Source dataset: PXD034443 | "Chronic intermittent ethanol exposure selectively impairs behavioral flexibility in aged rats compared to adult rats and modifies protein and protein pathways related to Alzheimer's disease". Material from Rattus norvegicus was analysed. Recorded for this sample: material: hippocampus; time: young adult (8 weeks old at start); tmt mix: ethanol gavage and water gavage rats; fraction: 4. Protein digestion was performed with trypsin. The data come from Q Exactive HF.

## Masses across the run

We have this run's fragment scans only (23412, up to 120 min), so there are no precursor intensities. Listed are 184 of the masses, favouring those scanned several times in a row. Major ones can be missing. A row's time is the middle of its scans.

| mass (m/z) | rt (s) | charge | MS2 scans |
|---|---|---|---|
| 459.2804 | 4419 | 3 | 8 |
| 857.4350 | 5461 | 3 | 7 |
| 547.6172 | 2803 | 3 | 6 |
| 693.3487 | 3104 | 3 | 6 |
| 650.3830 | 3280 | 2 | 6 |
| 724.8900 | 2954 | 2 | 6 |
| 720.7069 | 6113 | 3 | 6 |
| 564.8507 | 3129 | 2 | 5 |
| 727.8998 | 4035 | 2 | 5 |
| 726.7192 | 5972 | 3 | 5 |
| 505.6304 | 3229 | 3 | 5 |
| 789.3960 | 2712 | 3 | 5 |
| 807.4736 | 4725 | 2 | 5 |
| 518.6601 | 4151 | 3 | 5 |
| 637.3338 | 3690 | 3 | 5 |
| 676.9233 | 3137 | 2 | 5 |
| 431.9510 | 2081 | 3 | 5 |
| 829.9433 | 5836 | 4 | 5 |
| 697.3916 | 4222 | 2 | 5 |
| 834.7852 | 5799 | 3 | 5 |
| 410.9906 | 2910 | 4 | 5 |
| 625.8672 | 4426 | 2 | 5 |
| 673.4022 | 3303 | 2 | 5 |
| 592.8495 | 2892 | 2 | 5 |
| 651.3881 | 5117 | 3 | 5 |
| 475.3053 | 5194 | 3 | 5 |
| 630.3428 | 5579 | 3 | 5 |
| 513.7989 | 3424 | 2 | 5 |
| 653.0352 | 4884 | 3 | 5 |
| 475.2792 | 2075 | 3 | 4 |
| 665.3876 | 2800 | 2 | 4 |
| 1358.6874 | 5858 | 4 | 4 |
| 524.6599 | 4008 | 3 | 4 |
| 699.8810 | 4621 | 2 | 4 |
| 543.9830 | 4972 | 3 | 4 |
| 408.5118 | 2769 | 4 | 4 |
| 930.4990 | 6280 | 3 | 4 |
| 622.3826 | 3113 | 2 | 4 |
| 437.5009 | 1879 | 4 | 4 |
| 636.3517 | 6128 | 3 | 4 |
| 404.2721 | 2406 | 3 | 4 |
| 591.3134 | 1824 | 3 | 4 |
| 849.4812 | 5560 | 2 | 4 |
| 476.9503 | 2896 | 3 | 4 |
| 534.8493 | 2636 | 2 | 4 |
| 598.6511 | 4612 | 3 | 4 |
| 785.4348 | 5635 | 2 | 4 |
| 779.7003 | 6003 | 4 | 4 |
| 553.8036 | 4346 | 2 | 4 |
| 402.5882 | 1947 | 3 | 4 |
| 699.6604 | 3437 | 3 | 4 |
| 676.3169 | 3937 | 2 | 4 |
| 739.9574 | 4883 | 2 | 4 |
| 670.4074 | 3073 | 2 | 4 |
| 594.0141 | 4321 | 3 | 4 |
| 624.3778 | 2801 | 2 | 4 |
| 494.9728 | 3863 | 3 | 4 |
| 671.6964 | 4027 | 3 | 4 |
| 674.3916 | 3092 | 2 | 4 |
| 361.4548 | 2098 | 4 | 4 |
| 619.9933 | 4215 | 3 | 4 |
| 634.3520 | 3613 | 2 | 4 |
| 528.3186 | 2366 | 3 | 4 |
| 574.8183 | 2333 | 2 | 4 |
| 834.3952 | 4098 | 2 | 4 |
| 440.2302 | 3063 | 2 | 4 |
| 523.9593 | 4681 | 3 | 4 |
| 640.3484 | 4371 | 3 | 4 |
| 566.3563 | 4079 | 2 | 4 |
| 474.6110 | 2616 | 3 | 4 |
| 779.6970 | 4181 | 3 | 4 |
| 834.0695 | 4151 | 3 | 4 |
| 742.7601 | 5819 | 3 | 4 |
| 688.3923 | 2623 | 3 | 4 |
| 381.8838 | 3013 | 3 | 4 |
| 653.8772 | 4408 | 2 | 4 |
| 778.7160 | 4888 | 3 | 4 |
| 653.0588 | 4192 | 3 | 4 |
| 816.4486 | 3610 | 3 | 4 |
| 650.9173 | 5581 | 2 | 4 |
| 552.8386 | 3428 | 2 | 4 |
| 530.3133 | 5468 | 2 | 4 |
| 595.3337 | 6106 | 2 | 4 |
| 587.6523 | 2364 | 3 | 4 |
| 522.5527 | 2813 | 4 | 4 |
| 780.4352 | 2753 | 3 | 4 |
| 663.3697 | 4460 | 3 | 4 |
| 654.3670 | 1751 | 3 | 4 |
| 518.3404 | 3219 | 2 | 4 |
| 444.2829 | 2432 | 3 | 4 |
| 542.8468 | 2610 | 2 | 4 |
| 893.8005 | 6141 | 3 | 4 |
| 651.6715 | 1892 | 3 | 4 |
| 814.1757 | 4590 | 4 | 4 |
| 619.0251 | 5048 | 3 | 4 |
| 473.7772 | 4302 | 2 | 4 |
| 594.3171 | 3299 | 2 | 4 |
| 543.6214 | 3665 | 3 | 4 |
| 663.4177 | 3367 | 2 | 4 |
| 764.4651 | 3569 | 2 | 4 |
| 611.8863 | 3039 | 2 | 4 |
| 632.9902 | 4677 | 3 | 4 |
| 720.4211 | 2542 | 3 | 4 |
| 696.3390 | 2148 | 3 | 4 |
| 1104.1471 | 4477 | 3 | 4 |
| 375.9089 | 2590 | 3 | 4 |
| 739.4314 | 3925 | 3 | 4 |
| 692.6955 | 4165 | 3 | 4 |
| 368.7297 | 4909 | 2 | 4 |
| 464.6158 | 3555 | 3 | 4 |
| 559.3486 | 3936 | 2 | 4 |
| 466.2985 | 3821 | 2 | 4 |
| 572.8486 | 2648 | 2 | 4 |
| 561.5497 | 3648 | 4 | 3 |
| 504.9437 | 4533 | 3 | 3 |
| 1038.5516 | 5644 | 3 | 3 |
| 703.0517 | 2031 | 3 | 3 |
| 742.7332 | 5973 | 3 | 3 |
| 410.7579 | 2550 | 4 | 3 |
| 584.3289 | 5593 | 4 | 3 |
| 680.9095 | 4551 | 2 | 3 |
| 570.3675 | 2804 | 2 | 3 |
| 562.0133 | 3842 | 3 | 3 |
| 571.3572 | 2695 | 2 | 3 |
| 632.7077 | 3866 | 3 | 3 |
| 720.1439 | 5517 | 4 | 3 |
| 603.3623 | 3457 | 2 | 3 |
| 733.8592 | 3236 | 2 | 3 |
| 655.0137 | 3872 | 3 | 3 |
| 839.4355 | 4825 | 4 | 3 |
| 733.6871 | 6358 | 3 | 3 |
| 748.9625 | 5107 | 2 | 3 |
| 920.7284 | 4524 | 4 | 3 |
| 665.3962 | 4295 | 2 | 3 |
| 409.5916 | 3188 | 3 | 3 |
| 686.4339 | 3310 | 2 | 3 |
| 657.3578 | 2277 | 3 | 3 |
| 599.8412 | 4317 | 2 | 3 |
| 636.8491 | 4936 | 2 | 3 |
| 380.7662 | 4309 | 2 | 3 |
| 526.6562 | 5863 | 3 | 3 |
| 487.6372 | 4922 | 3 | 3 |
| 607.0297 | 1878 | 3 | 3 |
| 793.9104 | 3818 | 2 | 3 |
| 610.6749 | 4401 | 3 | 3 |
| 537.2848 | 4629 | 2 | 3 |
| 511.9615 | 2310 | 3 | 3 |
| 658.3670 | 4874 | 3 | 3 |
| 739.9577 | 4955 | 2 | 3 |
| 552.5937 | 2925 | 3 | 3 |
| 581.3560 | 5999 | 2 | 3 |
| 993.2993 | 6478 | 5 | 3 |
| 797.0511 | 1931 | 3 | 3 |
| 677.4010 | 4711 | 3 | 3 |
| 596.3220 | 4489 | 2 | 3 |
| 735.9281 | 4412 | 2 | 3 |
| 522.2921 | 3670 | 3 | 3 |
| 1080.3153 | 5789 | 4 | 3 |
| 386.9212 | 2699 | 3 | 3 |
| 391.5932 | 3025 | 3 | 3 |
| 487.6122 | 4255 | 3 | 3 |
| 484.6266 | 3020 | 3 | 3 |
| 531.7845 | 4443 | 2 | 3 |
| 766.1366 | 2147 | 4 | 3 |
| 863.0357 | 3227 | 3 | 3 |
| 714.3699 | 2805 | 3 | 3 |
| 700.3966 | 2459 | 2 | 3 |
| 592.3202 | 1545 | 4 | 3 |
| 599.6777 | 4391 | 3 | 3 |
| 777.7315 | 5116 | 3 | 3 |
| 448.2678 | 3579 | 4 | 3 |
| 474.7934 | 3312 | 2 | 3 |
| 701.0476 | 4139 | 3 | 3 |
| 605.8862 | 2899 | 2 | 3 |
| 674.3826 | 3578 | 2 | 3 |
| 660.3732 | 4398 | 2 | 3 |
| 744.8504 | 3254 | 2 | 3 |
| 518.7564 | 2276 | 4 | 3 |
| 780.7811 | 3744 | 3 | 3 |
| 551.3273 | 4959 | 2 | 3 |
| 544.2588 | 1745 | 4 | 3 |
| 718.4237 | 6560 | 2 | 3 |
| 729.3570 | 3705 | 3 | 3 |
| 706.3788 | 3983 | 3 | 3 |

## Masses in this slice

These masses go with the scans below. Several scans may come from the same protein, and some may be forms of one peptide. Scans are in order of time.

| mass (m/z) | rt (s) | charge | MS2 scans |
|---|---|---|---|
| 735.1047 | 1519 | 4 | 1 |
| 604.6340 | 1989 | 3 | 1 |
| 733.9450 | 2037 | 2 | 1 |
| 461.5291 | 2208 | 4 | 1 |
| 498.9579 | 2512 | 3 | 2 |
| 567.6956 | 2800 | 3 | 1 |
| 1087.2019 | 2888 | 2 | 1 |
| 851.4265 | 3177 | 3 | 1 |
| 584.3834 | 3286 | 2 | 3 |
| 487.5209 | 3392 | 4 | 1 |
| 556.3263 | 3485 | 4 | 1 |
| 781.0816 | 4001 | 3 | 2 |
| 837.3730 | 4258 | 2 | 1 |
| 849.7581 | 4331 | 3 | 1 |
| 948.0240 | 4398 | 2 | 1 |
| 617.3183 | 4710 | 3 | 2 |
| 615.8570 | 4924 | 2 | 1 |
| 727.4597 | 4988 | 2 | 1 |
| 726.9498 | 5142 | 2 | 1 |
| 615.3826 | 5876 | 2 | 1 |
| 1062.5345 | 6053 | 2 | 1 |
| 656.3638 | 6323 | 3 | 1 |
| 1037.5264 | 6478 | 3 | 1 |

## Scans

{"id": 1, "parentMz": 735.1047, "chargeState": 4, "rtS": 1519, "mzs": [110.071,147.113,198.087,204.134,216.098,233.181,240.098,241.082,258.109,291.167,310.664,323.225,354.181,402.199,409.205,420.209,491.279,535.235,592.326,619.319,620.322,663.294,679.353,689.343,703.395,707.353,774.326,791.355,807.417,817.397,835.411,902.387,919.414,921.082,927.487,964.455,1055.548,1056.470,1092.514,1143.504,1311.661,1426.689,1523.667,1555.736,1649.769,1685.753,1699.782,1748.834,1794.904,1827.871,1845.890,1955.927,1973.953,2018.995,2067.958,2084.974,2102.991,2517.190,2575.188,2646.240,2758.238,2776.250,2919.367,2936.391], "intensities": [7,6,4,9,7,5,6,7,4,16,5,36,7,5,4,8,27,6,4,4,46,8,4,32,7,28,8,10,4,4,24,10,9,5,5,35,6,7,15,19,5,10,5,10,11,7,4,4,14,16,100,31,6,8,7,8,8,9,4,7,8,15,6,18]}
Assignment: (tmtpro)-GEESQEQPVSDSHQQQDESGK(tmtpro)
Chance of being right: 90%
From: SPARC-like protein 1 (Sparcl1, P24054)
Fragment annotation: 1649.77 y12, 1748.83 y13, 1845.89 y14, 1973.95 y15, 2102.99 y16, 491.28 b2, 620.32 b3, 707.35 b4, 835.41 b5, 964.46 b6, 1092.51 b7, 1827.87 y14-H2O, 1955.93 y15-H2O, 2084.97 y16-H2O, 689.34 b4-H2O, 817.40 b5-H2O, 592.33 a3, 807.42 a5, 198.09 internal SQ-H2O, 216.10 internal SQ, 240.10 internal QE-H2O, 258.11 internal QE, 110.07 H immonium

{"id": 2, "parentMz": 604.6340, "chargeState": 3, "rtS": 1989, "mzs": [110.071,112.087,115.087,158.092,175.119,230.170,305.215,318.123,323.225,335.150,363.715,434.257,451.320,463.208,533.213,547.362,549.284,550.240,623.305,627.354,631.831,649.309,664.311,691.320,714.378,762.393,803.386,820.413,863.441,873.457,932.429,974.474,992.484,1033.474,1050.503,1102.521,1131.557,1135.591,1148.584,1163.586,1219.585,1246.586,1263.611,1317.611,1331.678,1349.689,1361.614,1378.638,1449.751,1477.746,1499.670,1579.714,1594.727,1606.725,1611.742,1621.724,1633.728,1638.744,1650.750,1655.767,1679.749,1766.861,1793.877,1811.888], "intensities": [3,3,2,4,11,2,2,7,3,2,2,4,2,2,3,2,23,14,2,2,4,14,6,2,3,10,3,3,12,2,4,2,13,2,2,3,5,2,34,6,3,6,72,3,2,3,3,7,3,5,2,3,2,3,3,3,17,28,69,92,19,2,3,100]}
Assignment: (tmtpro)-EDDRETLVSQC(cam)R
Chance of being right: 99%
From: Anillin, actin binding protein (Anln, A0A8I6AE50)
Fragment annotation: 175.12 y1, 335.15 y2, 463.21 y3, 550.24 y4, 649.31 y5, 762.39 y6, 863.44 y7, 992.48 y8, 1148.58 y9, 1263.61 y10, 1378.64 y11, 434.26 b1, 549.28 b2, 664.31 b3, 820.41 b4, 1050.50 b6, 1163.59 b7, 631.83 b8++, 1349.69 b9, 1477.75 b10, 158.09 y1-NH3, 318.12 y2-NH3, 533.21 y4-NH3, 974.47 y8-H2O, 1131.56 y9-NH3, 1246.59 y10-NH3, 623.31 y10-H2O++, 1361.61 y11-NH3, 803.39 b4-NH3, 932.43 b5-NH3, 1033.47 b6-NH3, 1331.68 b9-H2O, 1135.59 a7, 1449.75 a10, 1811.89 prec, 112.09 R-NH3 immonium, 305.22 intact tag

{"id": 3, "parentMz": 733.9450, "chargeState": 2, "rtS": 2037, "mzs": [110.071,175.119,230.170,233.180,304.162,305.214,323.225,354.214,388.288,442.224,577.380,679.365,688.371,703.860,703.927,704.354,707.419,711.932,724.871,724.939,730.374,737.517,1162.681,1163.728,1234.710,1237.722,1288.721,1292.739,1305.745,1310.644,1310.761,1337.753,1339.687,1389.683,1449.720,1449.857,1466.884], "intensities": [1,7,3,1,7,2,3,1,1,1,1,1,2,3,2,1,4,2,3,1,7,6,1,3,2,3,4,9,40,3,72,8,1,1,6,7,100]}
Assignment: (tmtpro)-K(tmtpro)PTVEER
Chance of being right: 90%
From: E3 SUMO-protein ligase RanBP2 (Ranbp2, A0A8I5YC36)
Fragment annotation: 175.12 y1, 304.16 y2, 730.37 y6, 737.52 b1, 1163.73 b5, 724.94 prec-H2O++, 1466.88 prec, 305.21 intact tag

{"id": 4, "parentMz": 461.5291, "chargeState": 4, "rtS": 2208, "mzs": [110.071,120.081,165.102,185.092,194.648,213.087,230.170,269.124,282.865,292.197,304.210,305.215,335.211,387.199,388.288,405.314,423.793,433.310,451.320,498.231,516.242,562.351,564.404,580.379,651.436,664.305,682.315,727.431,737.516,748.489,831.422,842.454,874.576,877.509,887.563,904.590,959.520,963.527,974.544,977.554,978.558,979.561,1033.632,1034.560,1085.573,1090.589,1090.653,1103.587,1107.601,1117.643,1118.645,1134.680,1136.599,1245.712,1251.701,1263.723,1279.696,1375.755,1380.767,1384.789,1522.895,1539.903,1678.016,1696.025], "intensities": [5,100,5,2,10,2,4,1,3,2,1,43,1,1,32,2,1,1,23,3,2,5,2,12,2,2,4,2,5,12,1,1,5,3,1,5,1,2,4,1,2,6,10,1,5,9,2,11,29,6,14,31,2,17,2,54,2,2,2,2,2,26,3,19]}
Assignment: FK(tmtpro)ETERPSIK(tmtpro)
Chance of being right: 99%
From: Anillin, actin binding protein (Anln, A0A8I6AE50)
Fragment annotation: 451.32 y1, 564.40 y2, 651.44 y3, 748.49 y4, 904.59 y5, 1033.63 y6, 1134.68 y7, 1263.72 y8, 1696.03 y9, 580.38 b2, 1279.70 b8, 433.31 y1-H2O, 887.56 y5-NH3, 1117.64 y7-NH3, 1245.71 y8-H2O, 1678.02 y9-H2O, 1375.76 b9-NH3, 1251.70 a8, 185.09 internal PS, 387.20 internal TER, 516.24 internal ETER, 562.35 internal K(tmtpro)E, 120.08 F immonium, 305.22 intact tag

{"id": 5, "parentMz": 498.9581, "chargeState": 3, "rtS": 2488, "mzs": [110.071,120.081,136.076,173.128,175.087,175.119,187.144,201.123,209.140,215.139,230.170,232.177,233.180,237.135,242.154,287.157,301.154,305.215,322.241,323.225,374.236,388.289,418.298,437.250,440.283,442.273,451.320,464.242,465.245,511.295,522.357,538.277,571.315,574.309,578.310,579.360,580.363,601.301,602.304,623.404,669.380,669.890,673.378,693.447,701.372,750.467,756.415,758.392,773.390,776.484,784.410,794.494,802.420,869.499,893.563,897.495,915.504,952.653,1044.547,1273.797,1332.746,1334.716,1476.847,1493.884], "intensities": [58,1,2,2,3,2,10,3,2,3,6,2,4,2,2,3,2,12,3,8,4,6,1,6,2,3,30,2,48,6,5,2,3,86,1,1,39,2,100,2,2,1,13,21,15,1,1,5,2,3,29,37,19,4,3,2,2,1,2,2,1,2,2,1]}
Assignment: (tmtpro)-C(cam)HVTIEK(tmtpro)
Chance of being right: 99%
From: RBR-type E3 ubiquitin transferase (Arih1, A0A8I5ZSJ6)
Fragment annotation: 451.32 y1, 580.36 y2, 693.45 y3, 794.49 y4, 893.56 y5, 465.25 b1, 602.30 b2, 701.37 b3, 802.42 b4, 915.50 b5, 1044.55 b6, 776.48 y4-H2O, 784.41 b4-H2O, 897.50 b5-H2O, 437.25 a1, 574.31 a2, 673.38 a3, 173.13 internal VT-CO, 187.14 internal TI-CO, 201.12 internal VT, 209.14 internal HV-CO, 215.14 internal TI, 237.14 internal HV, 110.07 H immonium, 305.22 intact tag

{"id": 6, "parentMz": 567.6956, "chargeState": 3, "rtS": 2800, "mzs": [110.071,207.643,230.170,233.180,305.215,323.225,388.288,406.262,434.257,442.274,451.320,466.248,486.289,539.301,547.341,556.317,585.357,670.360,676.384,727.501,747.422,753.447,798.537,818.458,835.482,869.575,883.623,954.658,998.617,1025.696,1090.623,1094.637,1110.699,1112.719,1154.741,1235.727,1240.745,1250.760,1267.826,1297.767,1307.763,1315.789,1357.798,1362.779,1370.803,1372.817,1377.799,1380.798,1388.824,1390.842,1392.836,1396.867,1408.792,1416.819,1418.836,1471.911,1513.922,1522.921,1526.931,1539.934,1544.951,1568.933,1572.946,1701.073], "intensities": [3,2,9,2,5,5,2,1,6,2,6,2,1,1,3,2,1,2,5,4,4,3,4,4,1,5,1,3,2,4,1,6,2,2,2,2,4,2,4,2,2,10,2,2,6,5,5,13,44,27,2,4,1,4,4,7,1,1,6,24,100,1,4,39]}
Assignment: (tmtpro)-ELEAAK(tmtpro)K(tmtpro)
Chance of being right: 90%
From: Protein kinase C and casein kinase substrate in neurons protein 1 (Pacsin1, Q9Z0W5) (or a close relative)
Fragment annotation: 451.32 y1, 883.62 y2, 954.66 y3, 1025.70 y4, 1154.74 y5, 1267.83 y6, 434.26 b1, 547.34 b2, 676.38 b3, 747.42 b4, 818.46 b5, 1250.76 b6, 406.26 a1, 1701.07 prec, 305.22 intact tag

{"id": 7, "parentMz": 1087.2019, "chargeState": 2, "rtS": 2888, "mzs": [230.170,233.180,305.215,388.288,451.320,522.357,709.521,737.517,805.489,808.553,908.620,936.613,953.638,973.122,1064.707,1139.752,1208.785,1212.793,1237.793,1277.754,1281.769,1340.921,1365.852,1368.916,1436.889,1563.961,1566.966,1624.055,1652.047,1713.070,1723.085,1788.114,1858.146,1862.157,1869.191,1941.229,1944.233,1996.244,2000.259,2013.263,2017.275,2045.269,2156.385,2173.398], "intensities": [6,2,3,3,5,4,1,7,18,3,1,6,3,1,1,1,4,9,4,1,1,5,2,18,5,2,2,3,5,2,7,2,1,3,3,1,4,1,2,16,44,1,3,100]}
Assignment: (tmtpro)-K(tmtpro)AQK(tmtpro)PWAK(tmtpro)
Chance of being right: 99%
From: Protein kinase C and casein kinase substrate in neurons protein 1 (Pacsin1, Q9Z0W5) (or a close relative)
Fragment annotation: 451.32 y1, 522.36 y2, 805.49 y4, 1237.79 y5, 1365.85 y6, 1436.89 y7, 737.52 b1, 808.55 b2, 936.61 b3, 1368.92 b4, 1652.05 b6, 1723.09 b7, 709.52 a1, 908.62 a3, 1340.92 a4, 1624.06 a6, 2173.40 prec, 305.22 intact tag

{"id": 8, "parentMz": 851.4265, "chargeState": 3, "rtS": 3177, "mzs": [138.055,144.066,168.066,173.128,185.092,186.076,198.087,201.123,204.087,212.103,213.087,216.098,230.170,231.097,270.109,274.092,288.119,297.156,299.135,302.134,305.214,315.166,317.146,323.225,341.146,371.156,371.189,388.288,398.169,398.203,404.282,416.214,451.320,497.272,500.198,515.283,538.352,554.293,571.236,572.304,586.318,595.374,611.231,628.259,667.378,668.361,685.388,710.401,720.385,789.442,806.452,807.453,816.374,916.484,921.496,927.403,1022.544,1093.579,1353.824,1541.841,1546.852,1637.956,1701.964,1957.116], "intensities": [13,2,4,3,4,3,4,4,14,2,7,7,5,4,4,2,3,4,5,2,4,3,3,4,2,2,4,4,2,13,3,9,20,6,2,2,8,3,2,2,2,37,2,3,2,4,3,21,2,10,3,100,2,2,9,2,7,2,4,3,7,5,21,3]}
Assignment: VTNTVGIEQTGETEATNPDGSK(tmtpro)
Chance of being right: 99%
From: E3 SUMO-protein ligase RanBP2 (Ranbp2, A0A8I5YC36)
Fragment annotation: 451.32 y1, 538.35 y2, 595.37 y3, 710.40 y4, 807.45 y5, 921.50 y6, 1022.54 y7, 1093.58 y8, 201.12 b2, 315.17 b3, 416.21 b4, 515.28 b5, 572.30 b6, 685.39 b7, 789.44 y5-H2O, 297.16 b3-H2O, 398.20 b4-H2O, 497.27 b5-H2O, 554.29 b6-H2O, 667.38 b7-H2O, 668.36 b7-NH3, 173.13 a2, 185.09 internal PD-CO, 198.09 internal TN-H2O, 212.10 internal NP, 213.09 internal PD, 216.10 internal TN, 231.10 internal ET, 270.11 internal PDG, 288.12 internal TGE, 299.14 internal TNT-H2O, 302.13 internal TEA, 317.15 internal TNT, 305.21 intact tag

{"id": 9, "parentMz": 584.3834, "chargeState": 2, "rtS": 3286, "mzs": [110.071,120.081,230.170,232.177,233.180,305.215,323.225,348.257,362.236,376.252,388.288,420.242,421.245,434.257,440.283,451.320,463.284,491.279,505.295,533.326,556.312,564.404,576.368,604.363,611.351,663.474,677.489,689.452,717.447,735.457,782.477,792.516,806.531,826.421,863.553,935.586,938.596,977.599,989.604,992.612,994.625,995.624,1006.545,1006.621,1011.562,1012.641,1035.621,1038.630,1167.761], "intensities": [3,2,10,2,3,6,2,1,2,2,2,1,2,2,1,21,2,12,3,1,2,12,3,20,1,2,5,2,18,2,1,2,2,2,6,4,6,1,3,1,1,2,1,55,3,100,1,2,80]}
Assignment: no peptide assigned

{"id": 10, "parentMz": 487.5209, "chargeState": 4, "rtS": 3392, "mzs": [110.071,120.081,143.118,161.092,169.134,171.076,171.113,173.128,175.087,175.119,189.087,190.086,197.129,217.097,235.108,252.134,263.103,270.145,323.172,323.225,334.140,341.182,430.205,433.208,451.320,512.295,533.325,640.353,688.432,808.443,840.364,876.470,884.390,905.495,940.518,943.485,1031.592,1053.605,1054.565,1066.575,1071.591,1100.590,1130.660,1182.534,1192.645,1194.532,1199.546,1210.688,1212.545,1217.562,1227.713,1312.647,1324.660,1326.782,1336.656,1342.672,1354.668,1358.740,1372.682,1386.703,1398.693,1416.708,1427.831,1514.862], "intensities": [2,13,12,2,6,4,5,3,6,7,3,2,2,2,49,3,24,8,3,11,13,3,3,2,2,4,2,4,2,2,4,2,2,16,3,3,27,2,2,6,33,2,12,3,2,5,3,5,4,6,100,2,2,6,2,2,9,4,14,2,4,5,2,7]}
Assignment: (tmtpro)-DFAVSTVPVSGASHLR
Chance of being right: 60%
From: Putative hydrolase DDAH2 (Ddah2, Q6MG60), if the peptide is right
Fragment annotation: 175.12 y1, 512.30 y4, 640.35 y6, 808.44 y8-H2O, 905.50 y9-H2O, 1192.65 y12-H2O, 110.07 H immonium, 120.08 F immonium

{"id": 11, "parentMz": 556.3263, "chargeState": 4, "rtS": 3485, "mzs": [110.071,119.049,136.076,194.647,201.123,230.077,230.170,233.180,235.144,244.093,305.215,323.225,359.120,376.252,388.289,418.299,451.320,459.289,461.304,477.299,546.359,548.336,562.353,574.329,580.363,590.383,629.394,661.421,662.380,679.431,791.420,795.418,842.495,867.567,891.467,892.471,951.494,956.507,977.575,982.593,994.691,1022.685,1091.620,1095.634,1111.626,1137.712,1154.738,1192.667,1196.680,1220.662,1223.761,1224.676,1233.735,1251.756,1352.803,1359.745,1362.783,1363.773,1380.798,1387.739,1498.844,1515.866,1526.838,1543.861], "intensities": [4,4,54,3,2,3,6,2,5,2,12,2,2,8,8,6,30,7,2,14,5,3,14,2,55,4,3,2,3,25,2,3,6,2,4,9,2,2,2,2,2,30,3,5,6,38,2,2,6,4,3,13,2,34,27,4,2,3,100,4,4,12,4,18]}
Assignment: (tmtpro)-ATLK(tmtpro)DNEYVEK(tmtpro)
Chance of being right: 99%
From: Exopolyphosphatase PRUNE1 (Prune1, Q6AYG3)
Fragment annotation: 451.32 y1, 580.36 y2, 679.43 y3, 842.50 y4, 376.25 b1, 477.30 b2, 590.38 b3, 1022.69 b4, 1137.71 b5, 1251.76 b6, 1380.80 b7, 1543.86 b8, 562.35 y2-H2O, 661.42 y3-H2O, 459.29 b2-H2O, 1233.74 b6-H2O, 1362.78 b7-H2O, 1363.77 b7-NH3, 1526.84 b8-NH3, 994.69 a4, 1223.76 a6, 1352.80 a7, 1515.87 a8, 230.08 internal DN, 244.09 internal NE, 359.12 internal DNE, 548.34 internal K(tmtpro)D, 662.38 internal K(tmtpro)DN, 791.42 internal K(tmtpro)DNE, 136.08 Y immonium, 305.22 intact tag

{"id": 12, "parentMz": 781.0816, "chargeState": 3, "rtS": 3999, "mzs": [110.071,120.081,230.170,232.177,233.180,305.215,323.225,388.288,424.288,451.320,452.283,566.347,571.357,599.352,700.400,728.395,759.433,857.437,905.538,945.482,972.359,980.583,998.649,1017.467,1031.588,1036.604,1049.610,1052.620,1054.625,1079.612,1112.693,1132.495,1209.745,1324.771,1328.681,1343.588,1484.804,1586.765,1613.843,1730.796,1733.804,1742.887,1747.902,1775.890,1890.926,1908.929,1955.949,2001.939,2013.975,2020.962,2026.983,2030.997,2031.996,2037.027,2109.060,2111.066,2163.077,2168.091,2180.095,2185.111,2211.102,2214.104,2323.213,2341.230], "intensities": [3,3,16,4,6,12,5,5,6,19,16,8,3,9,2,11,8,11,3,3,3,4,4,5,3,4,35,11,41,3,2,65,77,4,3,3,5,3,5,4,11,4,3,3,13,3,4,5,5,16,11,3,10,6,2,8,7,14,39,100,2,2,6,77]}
Assignment: (tmtpro)-FFEEC(cam)DPNK(tmtpro)DK(tmtpro)
Chance of being right: 99%
From: SPARC-like protein 1 (Sparcl1, P24054)
Fragment annotation: 451.32 y1, 566.35 y2, 998.65 y3, 1112.69 y4, 1209.75 y5, 1324.77 y6, 1484.80 y7, 1613.84 y8, 1742.89 y9, 945.48 y10++, 452.28 b1, 599.35 b2, 728.40 b3, 857.44 b4, 1017.47 b5, 1132.50 b6, 1343.59 b8, 1775.89 b9, 1890.93 b10, 424.29 a1, 571.36 a2, 700.40 a3, 1747.90 a9, 2341.23 prec, 759.43 internal DPNK(tmtpro), 120.08 F immonium, 305.22 intact tag

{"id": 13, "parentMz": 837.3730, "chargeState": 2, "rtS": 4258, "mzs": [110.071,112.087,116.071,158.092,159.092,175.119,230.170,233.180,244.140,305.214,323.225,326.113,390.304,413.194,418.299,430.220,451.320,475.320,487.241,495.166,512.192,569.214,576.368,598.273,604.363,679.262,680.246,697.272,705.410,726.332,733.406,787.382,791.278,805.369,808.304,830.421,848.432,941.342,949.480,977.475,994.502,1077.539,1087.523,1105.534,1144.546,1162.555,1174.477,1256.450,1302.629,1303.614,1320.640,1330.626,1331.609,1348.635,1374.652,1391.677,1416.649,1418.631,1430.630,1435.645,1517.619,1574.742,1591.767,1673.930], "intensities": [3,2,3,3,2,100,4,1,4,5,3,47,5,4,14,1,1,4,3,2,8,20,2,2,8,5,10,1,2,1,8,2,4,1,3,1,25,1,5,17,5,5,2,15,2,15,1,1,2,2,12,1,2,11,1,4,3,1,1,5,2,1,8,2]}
Assignment: (tmtpro)-LGEEDEQGWC(triox)R
Chance of being right: 90%
From: Protein kinase C and casein kinase substrate in neurons protein 1 (Pacsin1, Q9Z0W5)
Fragment annotation: 175.12 y1, 326.11 y2, 512.19 y3, 569.21 y4, 697.27 y5, 941.34 y7, 1256.45 y10, 418.30 b1, 475.32 b2, 604.36 b3, 733.41 b4, 848.43 b5, 977.48 b6, 1105.53 b7, 1162.56 b8, 1348.64 b9, 158.09 y1-NH3, 495.17 y3-NH3, 680.25 y5-NH3, 808.30 y6-H2O, 830.42 b5-H2O, 1087.52 b7-H2O, 1144.55 b8-H2O, 1330.63 b9-H2O, 1331.61 b9-NH3, 390.30 a1, 576.37 a3, 705.41 a4, 949.48 a6, 1077.54 a7, 1320.64 a9, 112.09 R-NH3 immonium, 159.09 W immonium, 305.21 intact tag

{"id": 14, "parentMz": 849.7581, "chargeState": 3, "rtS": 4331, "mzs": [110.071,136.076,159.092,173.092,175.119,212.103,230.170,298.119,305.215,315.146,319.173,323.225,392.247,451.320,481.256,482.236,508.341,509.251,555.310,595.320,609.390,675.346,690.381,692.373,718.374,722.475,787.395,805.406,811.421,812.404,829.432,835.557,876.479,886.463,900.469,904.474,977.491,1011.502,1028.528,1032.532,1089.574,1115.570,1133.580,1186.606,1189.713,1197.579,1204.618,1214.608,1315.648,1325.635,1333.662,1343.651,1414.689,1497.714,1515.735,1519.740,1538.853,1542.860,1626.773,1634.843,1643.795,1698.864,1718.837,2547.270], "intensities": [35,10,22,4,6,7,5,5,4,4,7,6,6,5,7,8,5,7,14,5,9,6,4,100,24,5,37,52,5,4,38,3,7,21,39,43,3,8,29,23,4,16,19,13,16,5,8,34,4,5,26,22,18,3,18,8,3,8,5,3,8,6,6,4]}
Assignment: (tmtpro)-SYYSVQTAEWQAHPLYGSR
Chance of being right: 99%
From: Pcyox1l protein (Pcyox1l, B5DEI0)
Fragment annotation: 175.12 y1, 319.17 y3, 482.24 y4, 595.32 y5, 692.37 y6, 829.43 y7, 900.47 y8, 1028.53 y9, 1214.61 y10, 1343.65 y11, 1414.69 y12, 1515.74 y13, 1643.80 y14, 392.25 b1, 555.31 b2, 718.37 b3, 805.41 b4, 904.47 b5, 1032.53 b6, 1133.58 b7, 1204.62 b8, 1333.66 b9, 1519.74 b10, 1718.84 b12, 675.35 y6-NH3, 811.42 y7-H2O, 812.40 y7-NH3, 1011.50 y9-NH3, 1197.58 y10-NH3, 1325.64 y11-H2O, 1497.71 y13-H2O, 1626.77 y14-NH3, 787.40 b4-H2O, 886.46 b5-H2O, 1115.57 b7-H2O, 1186.61 b8-H2O, 1315.65 b9-H2O, 690.38 a3, 876.48 a5, 2547.27 prec, 173.09 internal TA, 315.15 internal WQ, 110.07 H immonium, 136.08 Y immonium, 159.09 W immonium, 305.22 intact tag

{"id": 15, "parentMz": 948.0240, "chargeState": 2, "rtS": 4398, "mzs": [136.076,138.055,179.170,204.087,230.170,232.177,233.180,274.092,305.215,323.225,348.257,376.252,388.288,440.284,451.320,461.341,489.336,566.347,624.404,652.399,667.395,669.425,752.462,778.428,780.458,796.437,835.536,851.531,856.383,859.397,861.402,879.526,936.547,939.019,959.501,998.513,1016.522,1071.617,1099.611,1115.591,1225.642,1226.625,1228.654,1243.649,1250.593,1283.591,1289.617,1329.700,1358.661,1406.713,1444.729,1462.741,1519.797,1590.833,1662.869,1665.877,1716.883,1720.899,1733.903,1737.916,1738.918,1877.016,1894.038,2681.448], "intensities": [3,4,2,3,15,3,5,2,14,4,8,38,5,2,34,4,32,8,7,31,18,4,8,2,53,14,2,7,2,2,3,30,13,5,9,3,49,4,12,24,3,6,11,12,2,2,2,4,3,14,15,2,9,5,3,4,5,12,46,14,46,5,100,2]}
Assignment: (tmtpro)-ALYQVGYETDK(tmtpro)
Chance of being right: 99%
From: Pcyox1l protein (Pcyox1l, B5DEI0)
Fragment annotation: 451.32 y1, 566.35 y2, 667.40 y3, 796.44 y4, 959.50 y5, 1016.52 y6, 1115.59 y7, 1243.65 y8, 1406.71 y9, 1519.80 y10, 376.25 b1, 489.34 b2, 652.40 b3, 780.46 b4, 879.53 b5, 936.55 b6, 1099.61 b7, 1228.65 b8, 1329.70 b9, 1444.73 b10, 778.43 y4-H2O, 998.51 y6-H2O, 1225.64 y8-H2O, 1226.63 y8-NH3, 348.26 a1, 461.34 a2, 624.40 a3, 752.46 a4, 851.53 a5, 1071.62 a7, 939.02 prec-H2O++, 136.08 Y immonium, 305.22 intact tag

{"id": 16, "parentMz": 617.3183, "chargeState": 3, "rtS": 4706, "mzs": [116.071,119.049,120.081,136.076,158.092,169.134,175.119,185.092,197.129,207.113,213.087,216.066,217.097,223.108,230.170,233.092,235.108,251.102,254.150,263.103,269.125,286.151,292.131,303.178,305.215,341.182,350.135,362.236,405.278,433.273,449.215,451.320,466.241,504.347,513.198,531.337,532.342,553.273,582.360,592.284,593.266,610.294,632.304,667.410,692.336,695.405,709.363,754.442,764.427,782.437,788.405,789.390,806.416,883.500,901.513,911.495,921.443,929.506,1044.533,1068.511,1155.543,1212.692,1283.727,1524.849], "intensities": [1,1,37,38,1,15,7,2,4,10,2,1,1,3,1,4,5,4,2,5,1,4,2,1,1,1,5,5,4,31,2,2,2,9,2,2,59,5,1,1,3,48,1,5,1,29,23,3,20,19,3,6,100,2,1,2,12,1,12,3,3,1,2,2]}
Assignment: (tmtpro)-GAVYSFDPVGSYQR
Chance of being right: 99%
From: Proteasome subunit beta type-1 (Psmb1, P18421)
Fragment annotation: 175.12 y1, 303.18 y2, 466.24 y3, 553.27 y4, 610.29 y5, 709.36 y6, 806.42 y7, 921.44 y8, 1068.51 y9, 1155.54 y10, 362.24 b1, 433.27 b2, 532.34 b3, 695.41 b4, 782.44 b5, 929.51 b6, 1044.53 b7, 158.09 y1-NH3, 286.15 y2-NH3, 449.22 y3-NH3, 592.28 y5-H2O, 593.27 y5-NH3, 692.34 y6-NH3, 788.41 y7-H2O, 789.39 y7-NH3, 764.43 b5-H2O, 911.50 b6-H2O, 405.28 a2, 504.35 a3, 667.41 a4, 754.44 a5, 901.51 a6, 169.13 internal PV-CO, 185.09 internal DP-CO, 197.13 internal PV, 207.11 internal SF-CO, 213.09 internal DP, 217.10 internal SF-H2O, 223.11 internal YS-CO, 233.09 internal YS-H2O, 235.11 internal SF, 251.10 internal YS, 254.15 internal PVG, 263.10 internal FD, 292.13 internal YQ, 341.18 internal PVGS, 350.14 internal SFD, 513.20 internal YSFD, 632.30 internal PVGSYQ, 120.08 F immonium, 136.08 Y immonium, 305.22 intact tag

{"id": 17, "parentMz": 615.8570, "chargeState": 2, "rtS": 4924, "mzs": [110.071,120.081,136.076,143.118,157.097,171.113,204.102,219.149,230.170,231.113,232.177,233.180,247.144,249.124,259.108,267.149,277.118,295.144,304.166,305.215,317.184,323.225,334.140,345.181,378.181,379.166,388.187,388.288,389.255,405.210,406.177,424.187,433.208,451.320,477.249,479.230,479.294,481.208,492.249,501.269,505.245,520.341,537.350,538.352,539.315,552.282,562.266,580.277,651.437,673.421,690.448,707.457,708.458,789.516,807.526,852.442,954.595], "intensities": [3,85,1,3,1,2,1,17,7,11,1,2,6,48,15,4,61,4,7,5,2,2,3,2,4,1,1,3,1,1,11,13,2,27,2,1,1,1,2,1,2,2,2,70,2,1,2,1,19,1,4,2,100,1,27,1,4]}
Assignment: EFFVGLSK(tmtpro)
Chance of being right: 99%
From: Putative hydrolase DDAH2 (Ddah2, Q6MG60) (or a close relative)
Fragment annotation: 451.32 y1, 538.35 y2, 651.44 y3, 708.46 y4, 807.53 y5, 954.60 y6, 277.12 b2, 424.19 b3, 580.28 b5, 520.34 y2-H2O, 690.45 y4-H2O, 789.52 y5-H2O, 259.11 b2-H2O, 406.18 b3-H2O, 505.25 b4-H2O, 562.27 b5-H2O, 249.12 a2, 552.28 a5, 143.12 internal GL-CO, 157.10 internal VG, 171.11 internal GL, 219.15 internal FV-CO, 247.14 internal FV, 267.15 internal FF-CO, 295.14 internal FF, 304.17 internal FVG, 120.08 F immonium, 305.22 intact tag

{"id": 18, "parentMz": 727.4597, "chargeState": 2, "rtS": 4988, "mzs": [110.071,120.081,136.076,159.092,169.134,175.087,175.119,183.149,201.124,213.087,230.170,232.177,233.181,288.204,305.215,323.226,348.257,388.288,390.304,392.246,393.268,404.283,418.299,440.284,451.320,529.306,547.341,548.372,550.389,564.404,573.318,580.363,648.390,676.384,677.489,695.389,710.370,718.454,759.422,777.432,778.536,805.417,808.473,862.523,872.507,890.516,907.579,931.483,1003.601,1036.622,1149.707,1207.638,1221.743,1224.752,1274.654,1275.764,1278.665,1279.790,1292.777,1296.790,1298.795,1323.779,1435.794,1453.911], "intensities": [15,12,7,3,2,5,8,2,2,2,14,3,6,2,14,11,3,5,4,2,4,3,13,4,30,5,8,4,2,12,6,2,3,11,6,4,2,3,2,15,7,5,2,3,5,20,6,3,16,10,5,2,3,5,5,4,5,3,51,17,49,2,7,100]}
Assignment: (tmtpro)-LEETLLK(tmtpro)
Chance of being right: 99%
From: Interferon gamma inducible protein, isoform CRA_a (Ifi47, A6HDU9)
Fragment annotation: 451.32 y1, 564.40 y2, 677.49 y3, 778.54 y4, 907.58 y5, 1036.62 y6, 418.30 b1, 547.34 b2, 676.38 b3, 777.43 b4, 890.52 b5, 1003.60 b6, 759.42 b4-H2O, 872.51 b5-H2O, 390.30 a1, 648.39 a3, 862.52 a5, 718.45 prec-H2O++, 1453.91 prec, 305.22 intact tag

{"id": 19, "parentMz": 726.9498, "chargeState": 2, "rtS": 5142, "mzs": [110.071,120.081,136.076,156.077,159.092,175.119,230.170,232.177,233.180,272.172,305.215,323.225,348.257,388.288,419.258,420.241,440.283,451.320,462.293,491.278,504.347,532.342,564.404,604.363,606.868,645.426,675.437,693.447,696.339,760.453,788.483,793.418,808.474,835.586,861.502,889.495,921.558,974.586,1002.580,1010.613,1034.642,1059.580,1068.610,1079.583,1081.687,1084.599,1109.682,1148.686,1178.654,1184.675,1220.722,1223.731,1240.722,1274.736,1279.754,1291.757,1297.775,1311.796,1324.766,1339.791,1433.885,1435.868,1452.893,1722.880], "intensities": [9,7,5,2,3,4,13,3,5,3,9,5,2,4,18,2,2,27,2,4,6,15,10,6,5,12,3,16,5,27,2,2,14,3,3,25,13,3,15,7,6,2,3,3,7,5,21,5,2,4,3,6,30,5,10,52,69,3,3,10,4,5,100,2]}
Assignment: (tmtpro)-NILDEIK(tmtpro)
Chance of being right: 99%
From: Ras-related and estrogen-regulated growth inhibitor (Rerg, A6IMK1)
Fragment annotation: 451.32 y1, 564.40 y2, 693.45 y3, 808.47 y4, 921.56 y5, 1034.64 y6, 419.26 b1, 532.34 b2, 645.43 b3, 760.45 b4, 889.50 b5, 1002.58 b6, 675.44 y3-H2O, 504.35 a2, 861.50 a5, 974.59 a6, 1452.89 prec, 305.22 intact tag

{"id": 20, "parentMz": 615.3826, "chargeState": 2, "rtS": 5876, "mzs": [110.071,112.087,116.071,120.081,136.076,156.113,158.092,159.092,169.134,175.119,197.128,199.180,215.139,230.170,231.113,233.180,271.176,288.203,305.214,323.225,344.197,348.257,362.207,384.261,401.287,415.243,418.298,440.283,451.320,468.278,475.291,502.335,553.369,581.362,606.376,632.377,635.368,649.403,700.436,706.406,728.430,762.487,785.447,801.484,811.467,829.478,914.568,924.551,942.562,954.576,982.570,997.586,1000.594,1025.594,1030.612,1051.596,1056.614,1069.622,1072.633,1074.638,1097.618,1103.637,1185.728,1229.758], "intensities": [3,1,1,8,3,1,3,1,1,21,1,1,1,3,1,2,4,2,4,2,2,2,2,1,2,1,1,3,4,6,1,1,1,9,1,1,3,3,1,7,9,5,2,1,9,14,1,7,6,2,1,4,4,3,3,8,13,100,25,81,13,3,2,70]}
Assignment: (tmtpro)-YLFTLIR
Chance of being right: 99%
From: Nuclear pore complex protein Nup107 (Nup107, P52590)
Fragment annotation: 175.12 y1, 288.20 y2, 401.29 y3, 502.34 y4, 649.40 y5, 762.49 y6, 468.28 b1, 581.36 b2, 728.43 b3, 829.48 b4, 942.56 b5, 158.09 y1-NH3, 271.18 y2-NH3, 384.26 y3-NH3, 632.38 y5-NH3, 811.47 b4-H2O, 924.55 b5-H2O, 440.28 a1, 553.37 a2, 700.44 a3, 801.48 a4, 914.57 a5, 606.38 prec-H2O++, 1229.76 prec, 344.20 internal LFT-H2O, 362.21 internal LFT, 475.29 internal LFTL, 112.09 R-NH3 immonium, 120.08 F immonium, 136.08 Y immonium, 305.21 intact tag

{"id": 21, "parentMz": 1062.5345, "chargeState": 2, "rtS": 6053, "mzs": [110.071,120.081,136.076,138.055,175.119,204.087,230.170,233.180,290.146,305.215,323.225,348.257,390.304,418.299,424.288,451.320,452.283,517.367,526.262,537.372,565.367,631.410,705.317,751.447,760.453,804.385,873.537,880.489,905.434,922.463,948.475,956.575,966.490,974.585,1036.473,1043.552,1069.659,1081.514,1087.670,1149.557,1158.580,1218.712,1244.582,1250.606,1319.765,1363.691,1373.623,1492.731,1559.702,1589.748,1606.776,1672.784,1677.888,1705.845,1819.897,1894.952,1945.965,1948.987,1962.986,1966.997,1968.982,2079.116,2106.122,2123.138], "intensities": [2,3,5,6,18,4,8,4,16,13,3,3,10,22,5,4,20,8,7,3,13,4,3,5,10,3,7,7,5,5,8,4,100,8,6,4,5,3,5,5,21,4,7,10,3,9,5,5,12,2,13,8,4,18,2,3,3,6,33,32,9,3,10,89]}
Assignment: (tmtpro)-FIWEYDPTLESTYR
Chance of being right: 99%
From: Ras-related and estrogen-regulated growth inhibitor (Rerg, A6IMK1)
Fragment annotation: 175.12 y1, 526.26 y4, 966.49 y8, 1081.51 y9, 1244.58 y10, 1373.62 y11, 1559.70 y12, 1672.78 y13, 452.28 b1, 565.37 b2, 751.45 b3, 880.49 b4, 1043.55 b5, 1158.58 b6, 948.48 y8-H2O, 424.29 a1, 537.37 a2, 120.08 F immonium, 136.08 Y immonium, 305.22 intact tag

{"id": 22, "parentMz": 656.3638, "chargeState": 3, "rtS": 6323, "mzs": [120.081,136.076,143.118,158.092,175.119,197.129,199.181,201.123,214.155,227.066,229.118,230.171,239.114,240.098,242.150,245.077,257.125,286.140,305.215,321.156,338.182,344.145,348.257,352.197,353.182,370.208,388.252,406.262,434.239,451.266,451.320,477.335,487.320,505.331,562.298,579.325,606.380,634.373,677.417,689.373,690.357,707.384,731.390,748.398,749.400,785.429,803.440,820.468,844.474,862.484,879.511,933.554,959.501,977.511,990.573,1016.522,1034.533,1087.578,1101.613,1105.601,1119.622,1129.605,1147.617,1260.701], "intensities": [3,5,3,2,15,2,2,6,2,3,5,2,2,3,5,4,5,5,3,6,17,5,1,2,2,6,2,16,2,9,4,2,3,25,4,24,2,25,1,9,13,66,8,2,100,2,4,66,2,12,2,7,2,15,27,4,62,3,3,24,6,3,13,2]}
Assignment: (tmtpro)-TVEDLDGLIQQIYR
Chance of being right: 99%
From: A kinase (PRKA) anchor protein 8-like (Akap8l, A0A9K3Y6N0)
Fragment annotation: 175.12 y1, 338.18 y2, 451.27 y3, 579.33 y4, 707.38 y5, 820.47 y6, 933.55 y7, 990.57 y8, 1105.60 y9, 406.26 b1, 505.33 b2, 634.37 b3, 749.40 b4, 862.48 b5, 977.51 b6, 1034.53 b7, 1147.62 b8, 1260.70 b9, 158.09 y1-NH3, 321.16 y2-NH3, 434.24 y3-NH3, 562.30 y4-NH3, 690.36 y5-NH3, 803.44 y6-NH3, 487.32 b2-H2O, 731.39 b4-H2O, 844.47 b5-H2O, 959.50 b6-H2O, 1016.52 b7-H2O, 1129.61 b8-H2O, 477.34 a2, 606.38 a3, 1119.62 a8, 201.12 internal VE-CO, 214.16 internal IQ-CO, 227.07 internal ED-H2O, 229.12 internal VE, 242.15 internal IQ, 245.08 internal ED, 257.13 internal QQ, 286.14 internal LDG, 344.15 internal VED, 370.21 internal IQQ, 136.08 Y immonium, 305.22 intact tag

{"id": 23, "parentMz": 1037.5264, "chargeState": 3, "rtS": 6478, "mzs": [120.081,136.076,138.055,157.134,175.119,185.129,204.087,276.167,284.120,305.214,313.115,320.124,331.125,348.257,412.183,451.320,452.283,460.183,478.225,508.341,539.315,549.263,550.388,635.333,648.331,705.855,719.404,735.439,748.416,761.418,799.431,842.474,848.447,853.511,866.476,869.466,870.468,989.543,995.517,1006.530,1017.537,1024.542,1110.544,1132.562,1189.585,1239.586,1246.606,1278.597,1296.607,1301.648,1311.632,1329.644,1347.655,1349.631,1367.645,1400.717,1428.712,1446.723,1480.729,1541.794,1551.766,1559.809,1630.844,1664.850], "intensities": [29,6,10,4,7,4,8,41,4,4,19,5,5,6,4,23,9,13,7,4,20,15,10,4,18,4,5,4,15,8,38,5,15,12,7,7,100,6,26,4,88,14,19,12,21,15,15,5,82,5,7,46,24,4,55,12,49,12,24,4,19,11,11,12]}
Assignment: (tmtpro)-FSPYAFN(deam)GGTVLAIAGEDFSIVASDTR
Chance of being right: 99%
From: Proteasome subunit beta type-1 (Psmb1, P18421)
Fragment annotation: 175.12 y1, 276.17 y2, 478.23 y4, 549.26 y5, 648.33 y6, 761.42 y7, 848.45 y8, 995.52 y9, 1110.54 y10, 1239.59 y11, 1296.61 y12, 1367.65 y13, 1480.73 y14, 1551.77 y15, 1664.85 y16, 452.28 b1, 539.32 b2, 799.43 b4, 870.47 b5, 1017.54 b6, 1132.56 b7, 1189.59 b8, 1246.61 b9, 1347.66 b10, 1446.72 b11, 1559.81 b12, 1630.84 b13, 1278.60 y12-H2O, 1349.63 y13-H2O, 1329.64 b10-H2O, 1428.71 b11-H2O, 1541.79 b12-H2O, 842.47 a5, 989.54 a6, 157.13 internal LA-CO, 185.13 internal LA, 320.12 internal FN(deam)G, 331.13 internal N(deam)GGT, 120.08 F immonium, 136.08 Y immonium, 305.21 intact tag

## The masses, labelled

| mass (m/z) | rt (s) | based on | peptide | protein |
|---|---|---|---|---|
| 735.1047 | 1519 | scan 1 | (tmtpro)-GEESQEQPVSDSHQQQDESGK(tmtpro) | Sparcl1 |
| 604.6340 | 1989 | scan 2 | (tmtpro)-EDDRETLVSQC(cam)R | Anln |
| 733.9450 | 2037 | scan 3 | (tmtpro)-K(tmtpro)PTVEER | Ranbp2 |
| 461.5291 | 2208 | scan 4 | FK(tmtpro)ETERPSIK(tmtpro) | Anln |
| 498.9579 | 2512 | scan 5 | (tmtpro)-C(cam)HVTIEK(tmtpro) | Arih1 |
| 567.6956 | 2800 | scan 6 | (tmtpro)-ELEAAK(tmtpro)K(tmtpro) | Pacsin1 (or a close relative) |
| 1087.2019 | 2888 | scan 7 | (tmtpro)-K(tmtpro)AQK(tmtpro)PWAK(tmtpro) | Pacsin1 (or a close relative) |
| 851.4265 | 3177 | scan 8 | VTNTVGIEQTGETEATNPDGSK(tmtpro) | Ranbp2 |
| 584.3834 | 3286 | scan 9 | unassigned | - |
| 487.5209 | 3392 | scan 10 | (tmtpro)-DFAVSTVPVSGASHLR (uncertain) | Ddah2, if the peptide is right |
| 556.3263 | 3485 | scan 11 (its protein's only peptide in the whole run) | (tmtpro)-ATLK(tmtpro)DNEYVEK(tmtpro) | Prune1 (rests on one peptide) |
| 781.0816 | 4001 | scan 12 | (tmtpro)-FFEEC(cam)DPNK(tmtpro)DK(tmtpro) | Sparcl1 |
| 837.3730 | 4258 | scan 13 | (tmtpro)-LGEEDEQGWC(triox)R | Pacsin1 |
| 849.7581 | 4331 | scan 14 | (tmtpro)-SYYSVQTAEWQAHPLYGSR | Pcyox1l |
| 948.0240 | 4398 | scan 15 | (tmtpro)-ALYQVGYETDK(tmtpro) | Pcyox1l |
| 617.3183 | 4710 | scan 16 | (tmtpro)-GAVYSFDPVGSYQR | Psmb1 |
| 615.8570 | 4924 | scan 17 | EFFVGLSK(tmtpro) | Ddah2 (or a close relative) |
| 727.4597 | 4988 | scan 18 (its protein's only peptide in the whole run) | (tmtpro)-LEETLLK(tmtpro) | Ifi47 (rests on one peptide) |
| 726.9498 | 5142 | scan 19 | (tmtpro)-NILDEIK(tmtpro) | Rerg |
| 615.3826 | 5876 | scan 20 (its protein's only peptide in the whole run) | (tmtpro)-YLFTLIR | Nup107 (rests on one peptide) |
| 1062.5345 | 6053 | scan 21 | (tmtpro)-FIWEYDPTLESTYR | Rerg |
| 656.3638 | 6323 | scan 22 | (tmtpro)-TVEDLDGLIQQIYR | Akap8l |
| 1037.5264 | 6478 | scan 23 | (tmtpro)-FSPYAFN(deam)GGTVLAIAGEDFSIVASDTR | Psmb1 |

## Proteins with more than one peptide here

- Scans 1 and 12: 2 peptides of SPARC-like protein 1 (Sparcl1, P24054). These scans cover residues 148-168 and 600-610 of its 634 residues.
- Scans 2 and 4: 2 peptides of Anillin, actin binding protein (Anln, A0A8I6AE50). These scans cover residues 671-680 and 1076-1087 of its 1134 residues.
- Scans 3 and 8: 2 peptides of E3 SUMO-protein ligase RanBP2 (Ranbp2, A0A8I5YC36). These scans cover residues 2613-2619 and 2667-2688 of its 3114 residues.
- Scans 6, 7 and 13: 3 peptides of Protein kinase C and casein kinase substrate in neurons protein 1 (Pacsin1, Q9Z0W5). These scans cover residues 138-145, 149-155 and 412-422 of its 441 residues. 2 of the peptides could also come from a close relative.
- Scans 14 and 15: 2 peptides of Pcyox1l protein (Pcyox1l, B5DEI0). These scans cover residues 278-288 and 413-431 of its 494 residues.
- Scans 16 and 23: 2 peptides of Proteasome subunit beta type-1 (Psmb1, P18421). These scans cover residues 29-55 and 146-159 of its 240 residues.
- Scans 19 and 21: 2 peptides of Ras-related and estrogen-regulated growth inhibitor (Rerg, A6IMK1). These scans cover residues 31-44 and 100-106 of its 199 residues.